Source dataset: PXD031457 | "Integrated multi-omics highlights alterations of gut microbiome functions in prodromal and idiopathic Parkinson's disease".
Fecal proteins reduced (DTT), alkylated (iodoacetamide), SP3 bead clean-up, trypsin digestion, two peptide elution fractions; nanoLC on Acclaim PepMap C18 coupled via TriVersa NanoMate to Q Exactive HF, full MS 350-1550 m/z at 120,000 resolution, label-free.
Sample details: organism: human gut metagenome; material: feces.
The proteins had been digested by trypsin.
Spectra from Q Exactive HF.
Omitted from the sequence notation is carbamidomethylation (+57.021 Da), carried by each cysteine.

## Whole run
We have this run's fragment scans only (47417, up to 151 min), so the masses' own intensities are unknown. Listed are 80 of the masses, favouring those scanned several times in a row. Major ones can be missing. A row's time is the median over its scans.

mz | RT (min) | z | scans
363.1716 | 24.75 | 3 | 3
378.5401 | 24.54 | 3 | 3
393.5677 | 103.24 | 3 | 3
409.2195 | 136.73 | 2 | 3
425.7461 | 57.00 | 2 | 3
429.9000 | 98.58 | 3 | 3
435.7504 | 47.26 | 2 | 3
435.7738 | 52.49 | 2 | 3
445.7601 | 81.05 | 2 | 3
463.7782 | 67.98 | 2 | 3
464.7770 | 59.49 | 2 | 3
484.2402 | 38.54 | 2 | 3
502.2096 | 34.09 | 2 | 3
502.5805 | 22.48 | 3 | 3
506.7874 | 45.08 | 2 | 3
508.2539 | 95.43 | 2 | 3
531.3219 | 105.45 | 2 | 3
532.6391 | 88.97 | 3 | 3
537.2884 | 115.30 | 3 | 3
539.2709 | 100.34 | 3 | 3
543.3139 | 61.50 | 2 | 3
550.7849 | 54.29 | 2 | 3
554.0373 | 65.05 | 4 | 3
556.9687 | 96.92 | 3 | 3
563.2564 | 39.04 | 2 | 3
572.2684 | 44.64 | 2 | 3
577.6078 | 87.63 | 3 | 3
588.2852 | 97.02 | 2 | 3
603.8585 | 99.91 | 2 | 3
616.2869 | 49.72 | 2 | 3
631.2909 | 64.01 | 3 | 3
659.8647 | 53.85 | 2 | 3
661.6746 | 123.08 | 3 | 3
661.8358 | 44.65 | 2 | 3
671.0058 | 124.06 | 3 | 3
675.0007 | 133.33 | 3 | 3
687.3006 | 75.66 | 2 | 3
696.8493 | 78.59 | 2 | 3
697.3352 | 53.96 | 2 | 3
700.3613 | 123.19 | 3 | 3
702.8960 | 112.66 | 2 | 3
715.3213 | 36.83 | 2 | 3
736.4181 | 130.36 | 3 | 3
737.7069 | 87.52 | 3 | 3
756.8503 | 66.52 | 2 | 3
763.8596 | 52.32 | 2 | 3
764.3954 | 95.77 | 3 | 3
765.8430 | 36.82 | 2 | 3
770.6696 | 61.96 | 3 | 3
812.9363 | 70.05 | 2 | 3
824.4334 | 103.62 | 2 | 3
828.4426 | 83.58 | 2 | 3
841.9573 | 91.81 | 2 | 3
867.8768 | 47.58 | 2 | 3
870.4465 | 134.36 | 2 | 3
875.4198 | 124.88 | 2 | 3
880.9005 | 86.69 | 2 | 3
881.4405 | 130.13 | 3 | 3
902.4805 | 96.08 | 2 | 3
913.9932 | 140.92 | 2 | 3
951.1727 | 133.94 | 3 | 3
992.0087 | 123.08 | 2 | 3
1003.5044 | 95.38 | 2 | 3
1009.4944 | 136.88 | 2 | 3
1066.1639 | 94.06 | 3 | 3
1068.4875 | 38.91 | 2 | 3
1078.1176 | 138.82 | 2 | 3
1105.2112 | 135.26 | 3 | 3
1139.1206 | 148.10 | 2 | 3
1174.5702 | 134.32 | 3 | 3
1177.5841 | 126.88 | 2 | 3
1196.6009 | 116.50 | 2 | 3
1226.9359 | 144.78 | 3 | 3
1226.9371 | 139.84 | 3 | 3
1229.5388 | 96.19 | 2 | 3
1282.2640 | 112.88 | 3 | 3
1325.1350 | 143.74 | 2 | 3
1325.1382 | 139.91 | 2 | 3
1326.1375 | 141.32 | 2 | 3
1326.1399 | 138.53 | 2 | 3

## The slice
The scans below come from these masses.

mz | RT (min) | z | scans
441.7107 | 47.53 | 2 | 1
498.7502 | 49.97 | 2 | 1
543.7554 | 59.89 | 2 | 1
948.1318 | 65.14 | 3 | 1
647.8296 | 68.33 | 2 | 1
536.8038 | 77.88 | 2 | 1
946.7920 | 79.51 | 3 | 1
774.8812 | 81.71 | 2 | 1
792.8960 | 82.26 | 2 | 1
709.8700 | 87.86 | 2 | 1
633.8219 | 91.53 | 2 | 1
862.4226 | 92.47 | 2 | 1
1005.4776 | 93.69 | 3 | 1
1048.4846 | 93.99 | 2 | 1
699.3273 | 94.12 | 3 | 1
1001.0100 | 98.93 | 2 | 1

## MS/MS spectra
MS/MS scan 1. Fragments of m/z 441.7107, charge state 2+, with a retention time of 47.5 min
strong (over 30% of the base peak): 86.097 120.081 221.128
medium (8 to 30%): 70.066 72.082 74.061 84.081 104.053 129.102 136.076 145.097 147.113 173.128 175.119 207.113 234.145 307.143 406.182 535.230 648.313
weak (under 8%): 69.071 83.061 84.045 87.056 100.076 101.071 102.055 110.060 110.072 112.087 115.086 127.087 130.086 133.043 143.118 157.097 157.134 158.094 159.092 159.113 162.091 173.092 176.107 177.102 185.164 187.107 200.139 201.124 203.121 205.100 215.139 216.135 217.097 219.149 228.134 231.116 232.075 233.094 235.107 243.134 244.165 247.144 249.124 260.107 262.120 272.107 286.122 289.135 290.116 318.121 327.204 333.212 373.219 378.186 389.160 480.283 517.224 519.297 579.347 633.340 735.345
ID: FSLEACR (prob. 95%)
Peak assignments:
120.081 → Imm-F
86.097 → Imm-L/I
207.113 → a2
535.230 → y4
175.119 → y1
406.182 → y3
173.128 → internal SL-CO
648.313 → y5
735.345 → y6
84.045 → Imm-E-H2O
235.107 → b2
318.121 → y2-NH3
201.124 → internal SL
217.097 → b2-H2O
215.139 → internal LE-CO
158.094 → y1-NH3
112.087 → Imm-R-NH3
133.043 → Imm-C(cam)
243.134 → internal LE
232.075 → internal AC
389.160 → y3-NH3
102.055 → Imm-E

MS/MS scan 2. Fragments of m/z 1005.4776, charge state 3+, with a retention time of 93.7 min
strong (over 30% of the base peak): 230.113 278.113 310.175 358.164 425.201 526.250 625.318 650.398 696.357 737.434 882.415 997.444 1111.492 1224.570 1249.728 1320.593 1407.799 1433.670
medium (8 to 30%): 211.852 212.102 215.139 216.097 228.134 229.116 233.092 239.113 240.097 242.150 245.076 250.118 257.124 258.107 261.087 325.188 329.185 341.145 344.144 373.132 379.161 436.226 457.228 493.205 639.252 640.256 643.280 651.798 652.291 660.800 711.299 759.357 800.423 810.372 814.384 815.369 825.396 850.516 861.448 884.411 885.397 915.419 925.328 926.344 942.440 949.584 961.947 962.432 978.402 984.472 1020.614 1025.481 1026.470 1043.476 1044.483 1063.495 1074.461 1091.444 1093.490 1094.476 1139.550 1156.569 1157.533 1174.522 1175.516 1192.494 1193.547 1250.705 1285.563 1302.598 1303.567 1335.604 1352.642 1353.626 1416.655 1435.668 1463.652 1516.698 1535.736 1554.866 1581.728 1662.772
ID: YNTNYANHITQITQQLNDGEAVTDYK (prob. 99%)
Peak assignments:
526.250 → y4
310.175 → y2
1111.492 → y10
882.415 → y8
278.113 → b2
230.113 → internal TQ
696.357 → y6
997.444 → y9
1224.570 → y11
1320.593 → b11
625.318 → y5
1433.670 → b12
425.201 → y3
978.402 → b8
1335.604 → y12-NH3
216.097 → internal NT
1302.598 → b11-H2O
1303.567 → b11-NH3
240.097 → internal GEA-H2O
379.161 → b3
1516.698 → b13-H2O
1352.642 → y12
1175.516 → b10-NH3
261.087 → b2-NH3
215.139 → internal IT
652.291 → b11-NH3++
257.124 → internal QQ
1581.728 → y14
660.800 → b11++
250.118 → a2
651.798 → b11-H2O++
1463.652 → y13-NH3
242.150 → internal QI
1074.461 → b9-NH3
1416.655 → b12-NH3
436.226 → internal ANHI
1174.522 → b10-H2O
825.396 → y7
228.134 → internal LN
759.357 → b13-NH3++
258.107 → internal GEA
1093.490 → y10-H2O
493.205 → b4
373.132 → internal DGEA
1662.772 → b14
212.102 → internal TQ-H2O

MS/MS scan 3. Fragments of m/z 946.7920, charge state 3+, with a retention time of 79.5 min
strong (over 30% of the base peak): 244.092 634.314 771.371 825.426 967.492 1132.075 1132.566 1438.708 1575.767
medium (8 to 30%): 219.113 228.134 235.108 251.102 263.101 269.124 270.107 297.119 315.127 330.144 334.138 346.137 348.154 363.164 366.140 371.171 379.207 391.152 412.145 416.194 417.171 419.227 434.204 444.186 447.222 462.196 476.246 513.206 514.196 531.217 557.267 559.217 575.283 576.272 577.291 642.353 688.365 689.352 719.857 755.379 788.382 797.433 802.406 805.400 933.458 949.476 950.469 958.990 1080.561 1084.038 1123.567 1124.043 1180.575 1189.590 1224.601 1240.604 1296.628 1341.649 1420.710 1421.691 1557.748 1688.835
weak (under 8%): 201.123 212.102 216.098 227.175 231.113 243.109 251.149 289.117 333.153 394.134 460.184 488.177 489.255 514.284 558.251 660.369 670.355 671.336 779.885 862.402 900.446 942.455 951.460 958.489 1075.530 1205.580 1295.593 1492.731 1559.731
ID: GADFANPSYVQIHPTCIPVHGTNQSK (prob. 99%)
Peak assignments:
1438.708 → y13
244.092 → b3
967.492 → y9
771.371 → y7
634.314 → y6
1132.075 → y20++
1575.767 → y14
575.283 → internal PSYVQ
688.365 → internal PSYVQI
235.108 → internal DF-CO
462.196 → b5
263.101 → internal DF
1421.691 → y13-NH3
434.204 → a5
447.222 → internal PSYV
219.113 → internal FA
348.154 → internal PSY
1420.710 → y13-H2O
228.134 → internal VQ
334.138 → internal ADF
1688.835 → y15
719.857 → y13++
1557.748 → y14-H2O
559.217 → b6-NH3
330.144 → internal PSY-H2O
950.469 → y9-NH3
1341.649 → y12
1224.601 → y22++
949.476 → y9-H2O
1180.575 → y21-NH3++
577.291 → y5
444.186 → b5-H2O
476.246 → y4
958.990 → y17++ isotope
251.102 → internal SY
379.207 → internal QIH
371.171 → internal CIP
788.382 → y14++
1080.561 → y10
1240.604 → y11
671.336 → y12++
243.109 → internal NQ
212.102 → internal NP
333.153 → internal FAN
958.489 → y17++
251.149 → internal IH
900.446 → y16-NH3++
216.098 → a3

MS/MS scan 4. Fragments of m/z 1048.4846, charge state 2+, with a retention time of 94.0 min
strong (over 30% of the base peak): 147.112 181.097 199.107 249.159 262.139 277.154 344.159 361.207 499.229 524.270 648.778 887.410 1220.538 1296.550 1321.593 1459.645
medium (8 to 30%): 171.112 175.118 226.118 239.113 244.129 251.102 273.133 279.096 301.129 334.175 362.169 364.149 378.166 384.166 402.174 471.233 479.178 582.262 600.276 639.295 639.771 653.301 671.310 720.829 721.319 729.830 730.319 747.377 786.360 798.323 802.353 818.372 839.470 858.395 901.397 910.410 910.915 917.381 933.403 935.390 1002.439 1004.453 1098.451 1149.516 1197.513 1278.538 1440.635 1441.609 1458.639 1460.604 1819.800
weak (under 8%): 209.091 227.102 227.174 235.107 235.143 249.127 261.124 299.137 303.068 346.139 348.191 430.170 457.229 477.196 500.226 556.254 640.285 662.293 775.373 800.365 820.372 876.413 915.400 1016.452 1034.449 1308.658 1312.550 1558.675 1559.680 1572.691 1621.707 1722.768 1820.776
ID: IYPTYHTAFDTFDYVDK (prob. 99%)
Peak assignments:
262.139 → y2
249.159 → a2
524.270 → y4
1321.593 → y11
361.207 → y3
1220.538 → y10
344.159 → internal YPT-H2O
1459.645 → y12 isotope
181.097 → internal PT-H2O
147.112 → y1
277.154 → b2
499.229 → internal PTYH
199.107 → internal PT
887.410 → y7
1458.639 → y12
301.129 → internal YH
910.915 → y15++ isotope
639.295 → y5
239.113 → internal HT
171.112 → internal PT-CO
362.169 → internal YPT
1149.516 → y9
671.310 → internal PTYHTA
721.319 → y12-NH3++
402.174 → internal TYH
1002.439 → y8
364.149 → internal FDT
901.397 → y15-H2O++
720.829 → y12-H2O++
910.410 → y15++
786.360 → y6
479.178 → internal DTFD
1441.609 → y12-NH3
279.096 → internal DY
273.133 → internal YH-CO
600.276 → internal PTYHT
729.830 → y12++
802.353 → y13-H2O++
378.166 → internal DYV
244.129 → y2-H2O
1819.800 → y15
1440.635 → y12-H2O
251.102 → internal DY-CO
384.166 → internal TYH-H2O
747.377 → a6
1572.691 → b13
775.373 → b6
261.124 → internal YP
346.139 → internal FDT-H2O
1722.768 → y14
876.413 → b7
1621.707 → y13

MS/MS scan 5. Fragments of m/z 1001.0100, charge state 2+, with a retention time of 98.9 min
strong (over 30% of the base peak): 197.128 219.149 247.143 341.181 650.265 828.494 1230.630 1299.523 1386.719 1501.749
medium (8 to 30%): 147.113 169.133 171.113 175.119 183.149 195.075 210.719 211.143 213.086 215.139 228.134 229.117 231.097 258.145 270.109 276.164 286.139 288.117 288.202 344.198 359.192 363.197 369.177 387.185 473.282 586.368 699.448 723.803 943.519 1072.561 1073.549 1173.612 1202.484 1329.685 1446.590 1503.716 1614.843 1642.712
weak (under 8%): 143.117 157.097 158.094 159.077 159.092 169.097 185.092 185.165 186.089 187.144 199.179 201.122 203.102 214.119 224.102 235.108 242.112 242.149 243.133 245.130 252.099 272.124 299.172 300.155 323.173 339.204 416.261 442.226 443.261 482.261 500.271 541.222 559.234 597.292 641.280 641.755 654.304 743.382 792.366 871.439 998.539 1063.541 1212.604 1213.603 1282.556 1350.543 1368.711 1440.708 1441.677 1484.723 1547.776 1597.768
ID: ETGVIDGVGTEDEILGQIR (prob. 98%)
Peak assignments:
1230.630 → y11
1386.719 → y13
1501.749 → y14
828.494 → y7
369.177 → b4-H2O
288.117 → b3
175.119 → y1
473.282 → y4
359.192 → a4
1614.843 → y15
387.185 → b4
586.368 → y5
943.519 → y8
270.109 → b3-H2O
1072.561 → y9
1173.612 → y10
258.145 → internal TGV
288.202 → y2
1329.685 → y12
213.086 → b2-H2O
699.448 → y6
286.139 → internal IDG
231.097 → b2
229.117 → internal ID
215.139 → internal EI-CO
171.113 → internal LG
201.122 → internal ID-CO
272.124 → internal DGV
1484.723 → y14-NH3
1213.603 → y11-NH3
159.077 → internal TG
242.149 → internal QI
416.261 → y3
482.261 → b5-H2O
654.304 → b7-H2O
243.133 → internal EI
203.102 → a2
143.117 → internal LG-CO
597.292 → b6-H2O
500.271 → b5
158.094 → y1-NH3
1368.711 → y13-H2O
299.172 → internal LGQ
186.089 → internal GQ
214.119 → internal GVG
157.097 → internal GV

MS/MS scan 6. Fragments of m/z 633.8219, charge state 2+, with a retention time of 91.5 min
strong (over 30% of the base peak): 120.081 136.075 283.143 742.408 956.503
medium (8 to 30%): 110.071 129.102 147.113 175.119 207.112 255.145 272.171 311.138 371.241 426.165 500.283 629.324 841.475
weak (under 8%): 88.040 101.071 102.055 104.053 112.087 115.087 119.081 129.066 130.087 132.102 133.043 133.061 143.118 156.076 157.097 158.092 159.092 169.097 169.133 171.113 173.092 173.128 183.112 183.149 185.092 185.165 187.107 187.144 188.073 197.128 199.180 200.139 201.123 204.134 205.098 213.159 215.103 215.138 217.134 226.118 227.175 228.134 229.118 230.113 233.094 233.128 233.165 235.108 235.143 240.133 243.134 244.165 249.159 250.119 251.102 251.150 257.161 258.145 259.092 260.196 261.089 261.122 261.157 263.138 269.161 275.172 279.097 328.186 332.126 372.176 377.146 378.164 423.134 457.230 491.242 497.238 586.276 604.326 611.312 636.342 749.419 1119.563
ID: FYDVLEEVPR (prob. 99%)
Peak assignments:
120.081 → Imm-F
136.075 → Imm-Y
283.143 → a2
956.503 → y8
742.408 → y6
426.165 → b3
629.324 → y5
841.475 → y7
255.145 → y2-NH3
272.171 → y2
500.283 → y4
175.119 → y1
311.138 → b2
371.241 → y3
279.097 → internal YD
187.107 → internal DV-CO
243.134 → internal LE
1119.563 → y9
372.176 → internal LEE
201.123 → internal EV-CO
378.164 → internal YDV
215.138 → internal LE-CO
215.103 → internal DV
185.165 → internal VL-CO
197.128 → internal VP
169.133 → internal VP-CO
213.159 → internal VL
158.092 → y1-NH3
102.055 → Imm-E
611.312 → y5-H2O
251.102 → internal YD-CO
328.186 → internal DVL
229.118 → internal EV
259.092 → internal EE
457.230 → internal DVLE
88.040 → Imm-D
112.087 → Imm-R-NH3

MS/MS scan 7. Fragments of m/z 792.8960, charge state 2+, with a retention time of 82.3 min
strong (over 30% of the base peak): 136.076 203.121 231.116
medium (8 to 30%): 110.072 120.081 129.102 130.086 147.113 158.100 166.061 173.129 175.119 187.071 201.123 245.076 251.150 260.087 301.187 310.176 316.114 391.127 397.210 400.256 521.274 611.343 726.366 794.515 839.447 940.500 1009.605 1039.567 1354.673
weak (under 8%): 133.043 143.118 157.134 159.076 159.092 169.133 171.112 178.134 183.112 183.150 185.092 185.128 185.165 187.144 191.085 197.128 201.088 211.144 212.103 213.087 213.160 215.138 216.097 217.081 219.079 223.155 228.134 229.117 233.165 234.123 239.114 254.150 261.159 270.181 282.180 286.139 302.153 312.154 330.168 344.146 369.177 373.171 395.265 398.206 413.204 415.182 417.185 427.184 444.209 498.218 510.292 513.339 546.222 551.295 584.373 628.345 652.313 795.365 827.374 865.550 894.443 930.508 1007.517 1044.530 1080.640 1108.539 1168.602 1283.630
ID: MVADEVTIDTLSYK (prob. 99%)
Peak assignments:
203.121 → a2
136.076 → Imm-Y
231.116 → b2
940.500 → y8
129.102 → y1-H2O
147.113 → y1
726.366 → y6
611.343 → y5
316.114 → internal ADE
397.210 → y3
310.176 → y2
1354.673 → y12
1039.567 → y9
130.086 → y1-NH3
839.447 → y7
286.139 → internal VAD
415.182 → internal VADE
1283.630 → y11
312.154 → internal EVT-H2O
344.146 → internal DEV
330.168 → internal EVT
510.292 → y4
417.185 → b4
302.153 → b3
546.222 → b5
1168.602 → y10

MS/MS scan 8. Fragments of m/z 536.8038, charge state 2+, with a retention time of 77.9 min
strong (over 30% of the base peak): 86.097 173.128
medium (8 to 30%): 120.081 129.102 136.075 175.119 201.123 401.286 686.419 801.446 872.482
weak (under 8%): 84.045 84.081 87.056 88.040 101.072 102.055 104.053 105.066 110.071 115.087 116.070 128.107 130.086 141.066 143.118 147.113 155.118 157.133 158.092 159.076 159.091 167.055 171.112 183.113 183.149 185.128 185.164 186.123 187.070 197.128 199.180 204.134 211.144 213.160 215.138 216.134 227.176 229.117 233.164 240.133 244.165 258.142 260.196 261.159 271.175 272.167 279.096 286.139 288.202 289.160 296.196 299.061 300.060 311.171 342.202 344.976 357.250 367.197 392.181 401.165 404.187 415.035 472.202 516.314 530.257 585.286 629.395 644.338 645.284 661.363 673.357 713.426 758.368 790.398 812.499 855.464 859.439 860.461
ID: SIAN[+0.9840]GIDIIR (prob. 99%)
Peak assignments:
173.128 → a2
86.097 → Imm-L/I
201.123 → b2
872.482 → y8
686.419 → y6
175.119 → y1
401.286 → y3
801.446 → y7
143.118 → internal GI-CO
516.314 → y4
199.180 → internal II-CO
157.133 → internal IA-CO
171.112 → internal GI
185.128 → internal IA
229.117 → internal ID
288.202 → y2
271.175 → y2-NH3
227.176 → internal II
183.113 → b2-H2O
342.202 → internal IDI
187.070 → internal AN[+0.9840]
286.139 → internal N[+0.9840]GI
158.092 → y1-NH3
401.165 → internal N[+0.9840]GID
159.076 → internal AN[+0.9840]-CO
629.395 → y5
244.165 → a3
88.040 → Imm-D

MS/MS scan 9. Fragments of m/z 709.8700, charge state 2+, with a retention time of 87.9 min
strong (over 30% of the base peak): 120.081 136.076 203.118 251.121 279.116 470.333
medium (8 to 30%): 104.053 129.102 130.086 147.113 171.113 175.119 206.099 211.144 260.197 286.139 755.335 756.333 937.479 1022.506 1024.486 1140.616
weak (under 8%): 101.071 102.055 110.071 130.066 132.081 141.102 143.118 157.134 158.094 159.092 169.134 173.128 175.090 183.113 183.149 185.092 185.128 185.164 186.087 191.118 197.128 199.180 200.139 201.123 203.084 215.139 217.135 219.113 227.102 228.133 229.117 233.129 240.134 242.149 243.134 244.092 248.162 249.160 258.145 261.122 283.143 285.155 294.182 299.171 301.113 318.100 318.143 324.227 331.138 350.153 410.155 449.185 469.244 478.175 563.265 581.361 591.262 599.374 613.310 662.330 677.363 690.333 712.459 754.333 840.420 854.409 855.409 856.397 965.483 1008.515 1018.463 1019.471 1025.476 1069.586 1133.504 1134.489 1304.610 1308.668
ID: MFANDQLEPLIK (prob. 99%)
Peak assignments:
251.121 → a2
279.116 → b2
120.081 → Imm-F
470.333 → y4
104.053 → Imm-M
129.102 → y1-H2O
147.113 → y1
260.197 → y2
130.086 → y1-NH3
1140.616 → y10
350.153 → b3
101.071 → Imm-Q
324.227 → internal PLI
581.361 → y5-H2O
599.374 → y5
1069.586 → y9
712.459 → y6
102.055 → Imm-E
301.113 → internal AND

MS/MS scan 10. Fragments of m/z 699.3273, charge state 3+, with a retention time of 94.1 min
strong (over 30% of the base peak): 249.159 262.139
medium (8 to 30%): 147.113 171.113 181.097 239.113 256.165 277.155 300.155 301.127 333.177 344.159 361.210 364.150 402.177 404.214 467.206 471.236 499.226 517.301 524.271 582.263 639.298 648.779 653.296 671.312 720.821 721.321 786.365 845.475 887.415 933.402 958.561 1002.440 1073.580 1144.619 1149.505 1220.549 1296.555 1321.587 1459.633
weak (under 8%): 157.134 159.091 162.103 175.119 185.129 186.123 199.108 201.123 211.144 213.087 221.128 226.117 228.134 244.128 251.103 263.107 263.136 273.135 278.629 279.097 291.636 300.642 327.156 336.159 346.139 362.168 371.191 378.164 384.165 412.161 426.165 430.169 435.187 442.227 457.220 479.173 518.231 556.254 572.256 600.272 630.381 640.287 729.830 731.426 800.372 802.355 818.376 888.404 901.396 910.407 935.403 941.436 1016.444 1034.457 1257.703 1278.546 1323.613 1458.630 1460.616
Same neutral mass as scan 4, in a different charge state and at about the same time. Shared peaks include scan 4's y6, y7, y8, y9, y10, y11, y12++ and y15++.
ID: IYPTYHTAFDTFDYVDK (prob. 99%)
Peak assignments:
249.159 → a2
262.139 → y2
524.271 → y4
147.113 → y1
1321.587 → y11
639.298 → y5
887.415 → y7
499.226 → internal PTYH
361.210 → y3
786.365 → y6
1149.505 → y9
277.155 → b2
1220.549 → y10
1002.440 → y8
721.321 → y12-NH3++
720.821 → y12-H2O++
344.159 → internal YPT-H2O
671.312 → internal PTYHTA
364.150 → internal FDT
402.177 → internal TYH
729.830 → y12++
600.272 → internal PTYHT
910.407 → y15++
244.128 → y2-H2O
479.173 → internal DTFD
384.165 → internal TYH-H2O
802.355 → y13-H2O++
378.164 → internal DYV
901.396 → y15-H2O++
426.165 → internal FDY
457.220 → internal HTAF
346.139 → internal FDT-H2O
362.168 → internal YPT
435.187 → internal TAFD

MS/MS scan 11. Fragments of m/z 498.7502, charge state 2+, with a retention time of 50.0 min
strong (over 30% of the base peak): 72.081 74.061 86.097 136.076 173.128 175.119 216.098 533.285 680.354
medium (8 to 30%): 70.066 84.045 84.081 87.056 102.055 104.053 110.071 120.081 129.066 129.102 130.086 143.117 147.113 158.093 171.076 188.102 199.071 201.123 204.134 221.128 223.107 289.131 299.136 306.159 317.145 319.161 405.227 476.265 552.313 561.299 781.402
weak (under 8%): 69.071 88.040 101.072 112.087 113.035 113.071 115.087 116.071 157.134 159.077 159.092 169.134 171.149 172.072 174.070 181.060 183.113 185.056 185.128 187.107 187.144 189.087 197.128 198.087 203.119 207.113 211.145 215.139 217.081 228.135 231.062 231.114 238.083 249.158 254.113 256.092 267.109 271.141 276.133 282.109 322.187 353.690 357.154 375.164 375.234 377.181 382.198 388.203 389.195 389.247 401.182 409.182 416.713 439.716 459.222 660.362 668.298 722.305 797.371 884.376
ID: TNTFGAVMR (prob. 99%)
Peak assignments:
533.285 → y5
72.081 → Imm-V
74.061 → a1
216.098 → b2
175.119 → y1
680.354 → y6
781.402 → y7
120.081 → Imm-F
129.066 → internal GA
289.131 → y2-NH3
299.136 → b3-H2O
476.265 → y4
87.056 → Imm-N
199.071 → b2-NH3
306.159 → y2
158.093 → y1-NH3
405.227 → y3
188.102 → a2
317.145 → b3
104.053 → Imm-M
231.114 → internal VM
228.135 → internal GAV
203.119 → internal VM-CO
198.087 → b2-H2O
112.087 → Imm-R-NH3
382.198 → y7-H2O++
101.072 → internal GA-CO
388.203 → y3-NH3
377.181 → internal TFGA
276.133 → internal FGA
439.716 → y8-NH3++

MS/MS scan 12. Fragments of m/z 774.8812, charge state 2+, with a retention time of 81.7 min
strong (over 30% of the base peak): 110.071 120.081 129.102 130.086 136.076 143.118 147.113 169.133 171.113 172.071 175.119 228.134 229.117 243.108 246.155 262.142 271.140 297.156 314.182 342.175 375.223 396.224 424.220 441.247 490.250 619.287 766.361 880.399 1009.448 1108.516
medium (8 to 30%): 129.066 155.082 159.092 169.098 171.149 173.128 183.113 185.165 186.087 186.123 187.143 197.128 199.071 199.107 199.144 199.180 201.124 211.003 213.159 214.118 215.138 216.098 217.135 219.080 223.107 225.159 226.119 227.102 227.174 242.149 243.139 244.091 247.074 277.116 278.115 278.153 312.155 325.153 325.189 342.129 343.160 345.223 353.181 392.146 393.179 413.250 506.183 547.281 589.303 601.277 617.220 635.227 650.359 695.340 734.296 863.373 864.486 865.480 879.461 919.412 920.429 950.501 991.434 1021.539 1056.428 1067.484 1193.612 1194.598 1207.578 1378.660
ID: VAGNVVENFEDIDK (prob. 99%)
Peak assignments:
171.113 → b2
1108.516 → y9
143.118 → a2
342.175 → b4
120.081 → Imm-F
1009.448 → y8
147.113 → y1
129.102 → y1-H2O
490.250 → y4
314.182 → a4
243.108 → internal AGN
228.134 → b3
880.399 → y7
262.142 → y2
619.287 → y5
271.140 → internal GNV
424.220 → b5-NH3
375.223 → y3
766.361 → y6
441.247 → b5
130.086 → y1-NH3
343.160 → internal VEN
413.250 → a5
392.146 → internal FED
991.434 → y8-H2O
325.153 → b4-NH3
1207.578 → y10
601.277 → y5-H2O
1378.660 → y12
863.373 → y7-NH3

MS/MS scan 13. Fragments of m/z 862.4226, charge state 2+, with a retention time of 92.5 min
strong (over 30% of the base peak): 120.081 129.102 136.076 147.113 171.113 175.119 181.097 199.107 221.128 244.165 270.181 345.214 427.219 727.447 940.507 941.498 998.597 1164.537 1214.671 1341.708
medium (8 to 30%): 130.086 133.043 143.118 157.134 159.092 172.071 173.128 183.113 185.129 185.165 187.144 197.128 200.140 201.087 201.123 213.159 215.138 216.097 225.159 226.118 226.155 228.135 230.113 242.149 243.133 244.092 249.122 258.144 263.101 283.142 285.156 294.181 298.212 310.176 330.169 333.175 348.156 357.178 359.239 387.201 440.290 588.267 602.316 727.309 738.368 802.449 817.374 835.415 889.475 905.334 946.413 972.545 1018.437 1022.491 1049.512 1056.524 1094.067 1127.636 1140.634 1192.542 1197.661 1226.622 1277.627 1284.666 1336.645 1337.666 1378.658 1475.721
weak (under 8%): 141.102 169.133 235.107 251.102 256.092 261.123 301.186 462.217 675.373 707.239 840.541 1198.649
ID: TFPTLDCSACILTPK (prob. 99%)
Peak assignments:
120.081 → Imm-F
221.128 → a2
244.165 → y2
147.113 → y1
129.102 → y1-H2O
1164.537 → y10
427.219 → internal PTLD
345.214 → y3
802.449 → y7
249.122 → b2
1277.627 → y11
738.368 → y13++
130.086 → y1-NH3
1049.512 → y9
889.475 → y8
226.155 → y2-H2O
1378.658 → y12
133.043 → Imm-C(cam)
1475.721 → y13
330.169 → internal TLD
440.290 → y4-H2O

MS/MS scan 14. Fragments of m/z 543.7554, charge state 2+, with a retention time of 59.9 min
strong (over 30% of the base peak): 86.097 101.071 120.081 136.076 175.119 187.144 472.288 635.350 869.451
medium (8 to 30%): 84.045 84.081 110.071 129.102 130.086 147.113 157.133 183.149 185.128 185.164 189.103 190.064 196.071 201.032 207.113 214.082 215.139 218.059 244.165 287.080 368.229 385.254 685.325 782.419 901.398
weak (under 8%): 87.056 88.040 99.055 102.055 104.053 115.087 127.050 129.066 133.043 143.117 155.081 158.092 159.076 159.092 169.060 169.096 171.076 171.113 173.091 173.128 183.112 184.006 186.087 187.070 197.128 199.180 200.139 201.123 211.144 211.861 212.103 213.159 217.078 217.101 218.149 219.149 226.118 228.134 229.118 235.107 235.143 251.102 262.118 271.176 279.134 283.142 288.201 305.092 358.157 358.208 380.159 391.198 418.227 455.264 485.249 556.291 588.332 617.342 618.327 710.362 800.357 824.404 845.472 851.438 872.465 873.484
ID: GCSFYSPIR (prob. 99%)
Peak assignments:
86.097 → Imm-L/I
120.081 → Imm-F
869.451 → y7
635.350 → y5
472.288 → y4
136.076 → Imm-Y
175.119 → y1
782.419 → y6
218.059 → b2
368.229 → y3-NH3
385.254 → y3
207.113 → internal SF-CO
190.064 → a2
287.080 → b3-H2O
183.149 → internal PI-CO
455.264 → y4-NH3
305.092 → b3
235.107 → internal SF
211.144 → internal PI
158.092 → y1-NH3
133.043 → Imm-C(cam)
288.201 → y2
228.134 → y4-NH3++
251.102 → internal YS
271.176 → y2-NH3
617.342 → y5-H2O
851.438 → y7-H2O
618.327 → y5-NH3

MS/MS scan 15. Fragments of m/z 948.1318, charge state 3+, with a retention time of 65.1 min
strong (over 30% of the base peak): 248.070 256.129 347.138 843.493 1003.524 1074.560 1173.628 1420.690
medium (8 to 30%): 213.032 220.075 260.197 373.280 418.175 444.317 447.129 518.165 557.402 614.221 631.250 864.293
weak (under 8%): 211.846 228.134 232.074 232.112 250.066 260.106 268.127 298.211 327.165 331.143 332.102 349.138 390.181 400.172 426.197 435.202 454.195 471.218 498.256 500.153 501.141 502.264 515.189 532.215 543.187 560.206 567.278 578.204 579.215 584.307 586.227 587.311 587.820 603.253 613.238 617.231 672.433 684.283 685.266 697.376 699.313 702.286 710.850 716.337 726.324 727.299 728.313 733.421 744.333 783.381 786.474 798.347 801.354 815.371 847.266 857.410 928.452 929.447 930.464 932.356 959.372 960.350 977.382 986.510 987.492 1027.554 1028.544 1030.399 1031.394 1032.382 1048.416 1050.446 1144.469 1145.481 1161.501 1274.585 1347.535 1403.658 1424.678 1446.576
ID: SGDLFVHPLWNRSCVACGNDIALIK (prob. 90%)
Peak assignments:
248.070 → internal SC
1420.690 → y13
1074.560 → y10
1003.524 → y9
347.138 → internal SCV
843.493 → y8
1173.628 → y11
444.317 → y4
557.402 → y5
418.175 → internal SCVA
260.197 → y2
447.129 → internal CGND
220.075 → internal SC-CO
373.280 → y3
672.433 → y6
331.143 → internal CVA
786.474 → y7
232.112 → internal CV-CO
502.264 → y9++
260.106 → internal CV
1403.658 → y13-NH3
332.102 → internal CGN
232.074 → internal AC
298.211 → internal IAL
710.850 → y13++

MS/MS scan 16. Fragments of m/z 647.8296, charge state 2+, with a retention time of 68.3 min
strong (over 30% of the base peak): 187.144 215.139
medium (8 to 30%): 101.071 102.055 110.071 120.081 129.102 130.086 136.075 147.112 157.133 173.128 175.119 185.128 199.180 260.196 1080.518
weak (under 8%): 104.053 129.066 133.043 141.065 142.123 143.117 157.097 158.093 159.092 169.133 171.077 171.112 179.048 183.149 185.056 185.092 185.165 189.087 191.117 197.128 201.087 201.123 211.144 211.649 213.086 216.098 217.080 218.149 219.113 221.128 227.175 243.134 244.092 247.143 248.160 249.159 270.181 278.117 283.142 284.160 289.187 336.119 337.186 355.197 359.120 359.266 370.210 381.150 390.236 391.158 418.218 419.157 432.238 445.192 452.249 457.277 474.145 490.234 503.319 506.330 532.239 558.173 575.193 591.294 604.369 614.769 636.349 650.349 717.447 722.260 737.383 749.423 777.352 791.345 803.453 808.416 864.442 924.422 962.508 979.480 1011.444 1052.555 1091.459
ID: TLTDDNEFVIK (prob. 99%)
Peak assignments:
187.144 → a2
215.139 → b2
120.081 → Imm-F
147.112 → y1
129.102 → y1-H2O
1080.518 → y9
102.055 → Imm-E
260.196 → y2
130.086 → y1-NH3
864.442 → y7
197.128 → b2-H2O
506.330 → y4
979.480 → y8
749.423 → y6
359.266 → y3
391.158 → internal NEF
445.192 → internal LTDD
490.234 → y8++
474.145 → internal DDNE
359.120 → internal DNE

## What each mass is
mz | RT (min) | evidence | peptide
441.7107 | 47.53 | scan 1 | FSLEACR
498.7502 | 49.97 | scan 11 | TNTFGAVMR
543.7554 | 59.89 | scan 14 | GCSFYSPIR
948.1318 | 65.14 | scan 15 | SGDLFVHPLWNRSCVACGNDIALIK
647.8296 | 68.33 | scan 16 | TLTDDNEFVIK
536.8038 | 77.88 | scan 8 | SIAN[+0.9840]GIDIIR
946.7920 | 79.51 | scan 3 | GADFANPSYVQIHPTCIPVHGTNQSK
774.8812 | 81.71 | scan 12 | VAGNVVENFEDIDK
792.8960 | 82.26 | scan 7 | MVADEVTIDTLSYK
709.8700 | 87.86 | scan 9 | MFANDQLEPLIK
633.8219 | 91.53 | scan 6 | FYDVLEEVPR
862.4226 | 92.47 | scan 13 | TFPTLDCSACILTPK
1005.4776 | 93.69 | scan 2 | YNTNYANHITQITQQLNDGEAVTDYK
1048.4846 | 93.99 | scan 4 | IYPTYHTAFDTFDYVDK
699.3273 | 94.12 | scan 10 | IYPTYHTAFDTFDYVDK
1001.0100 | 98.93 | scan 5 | ETGVIDGVGTEDEILGQIR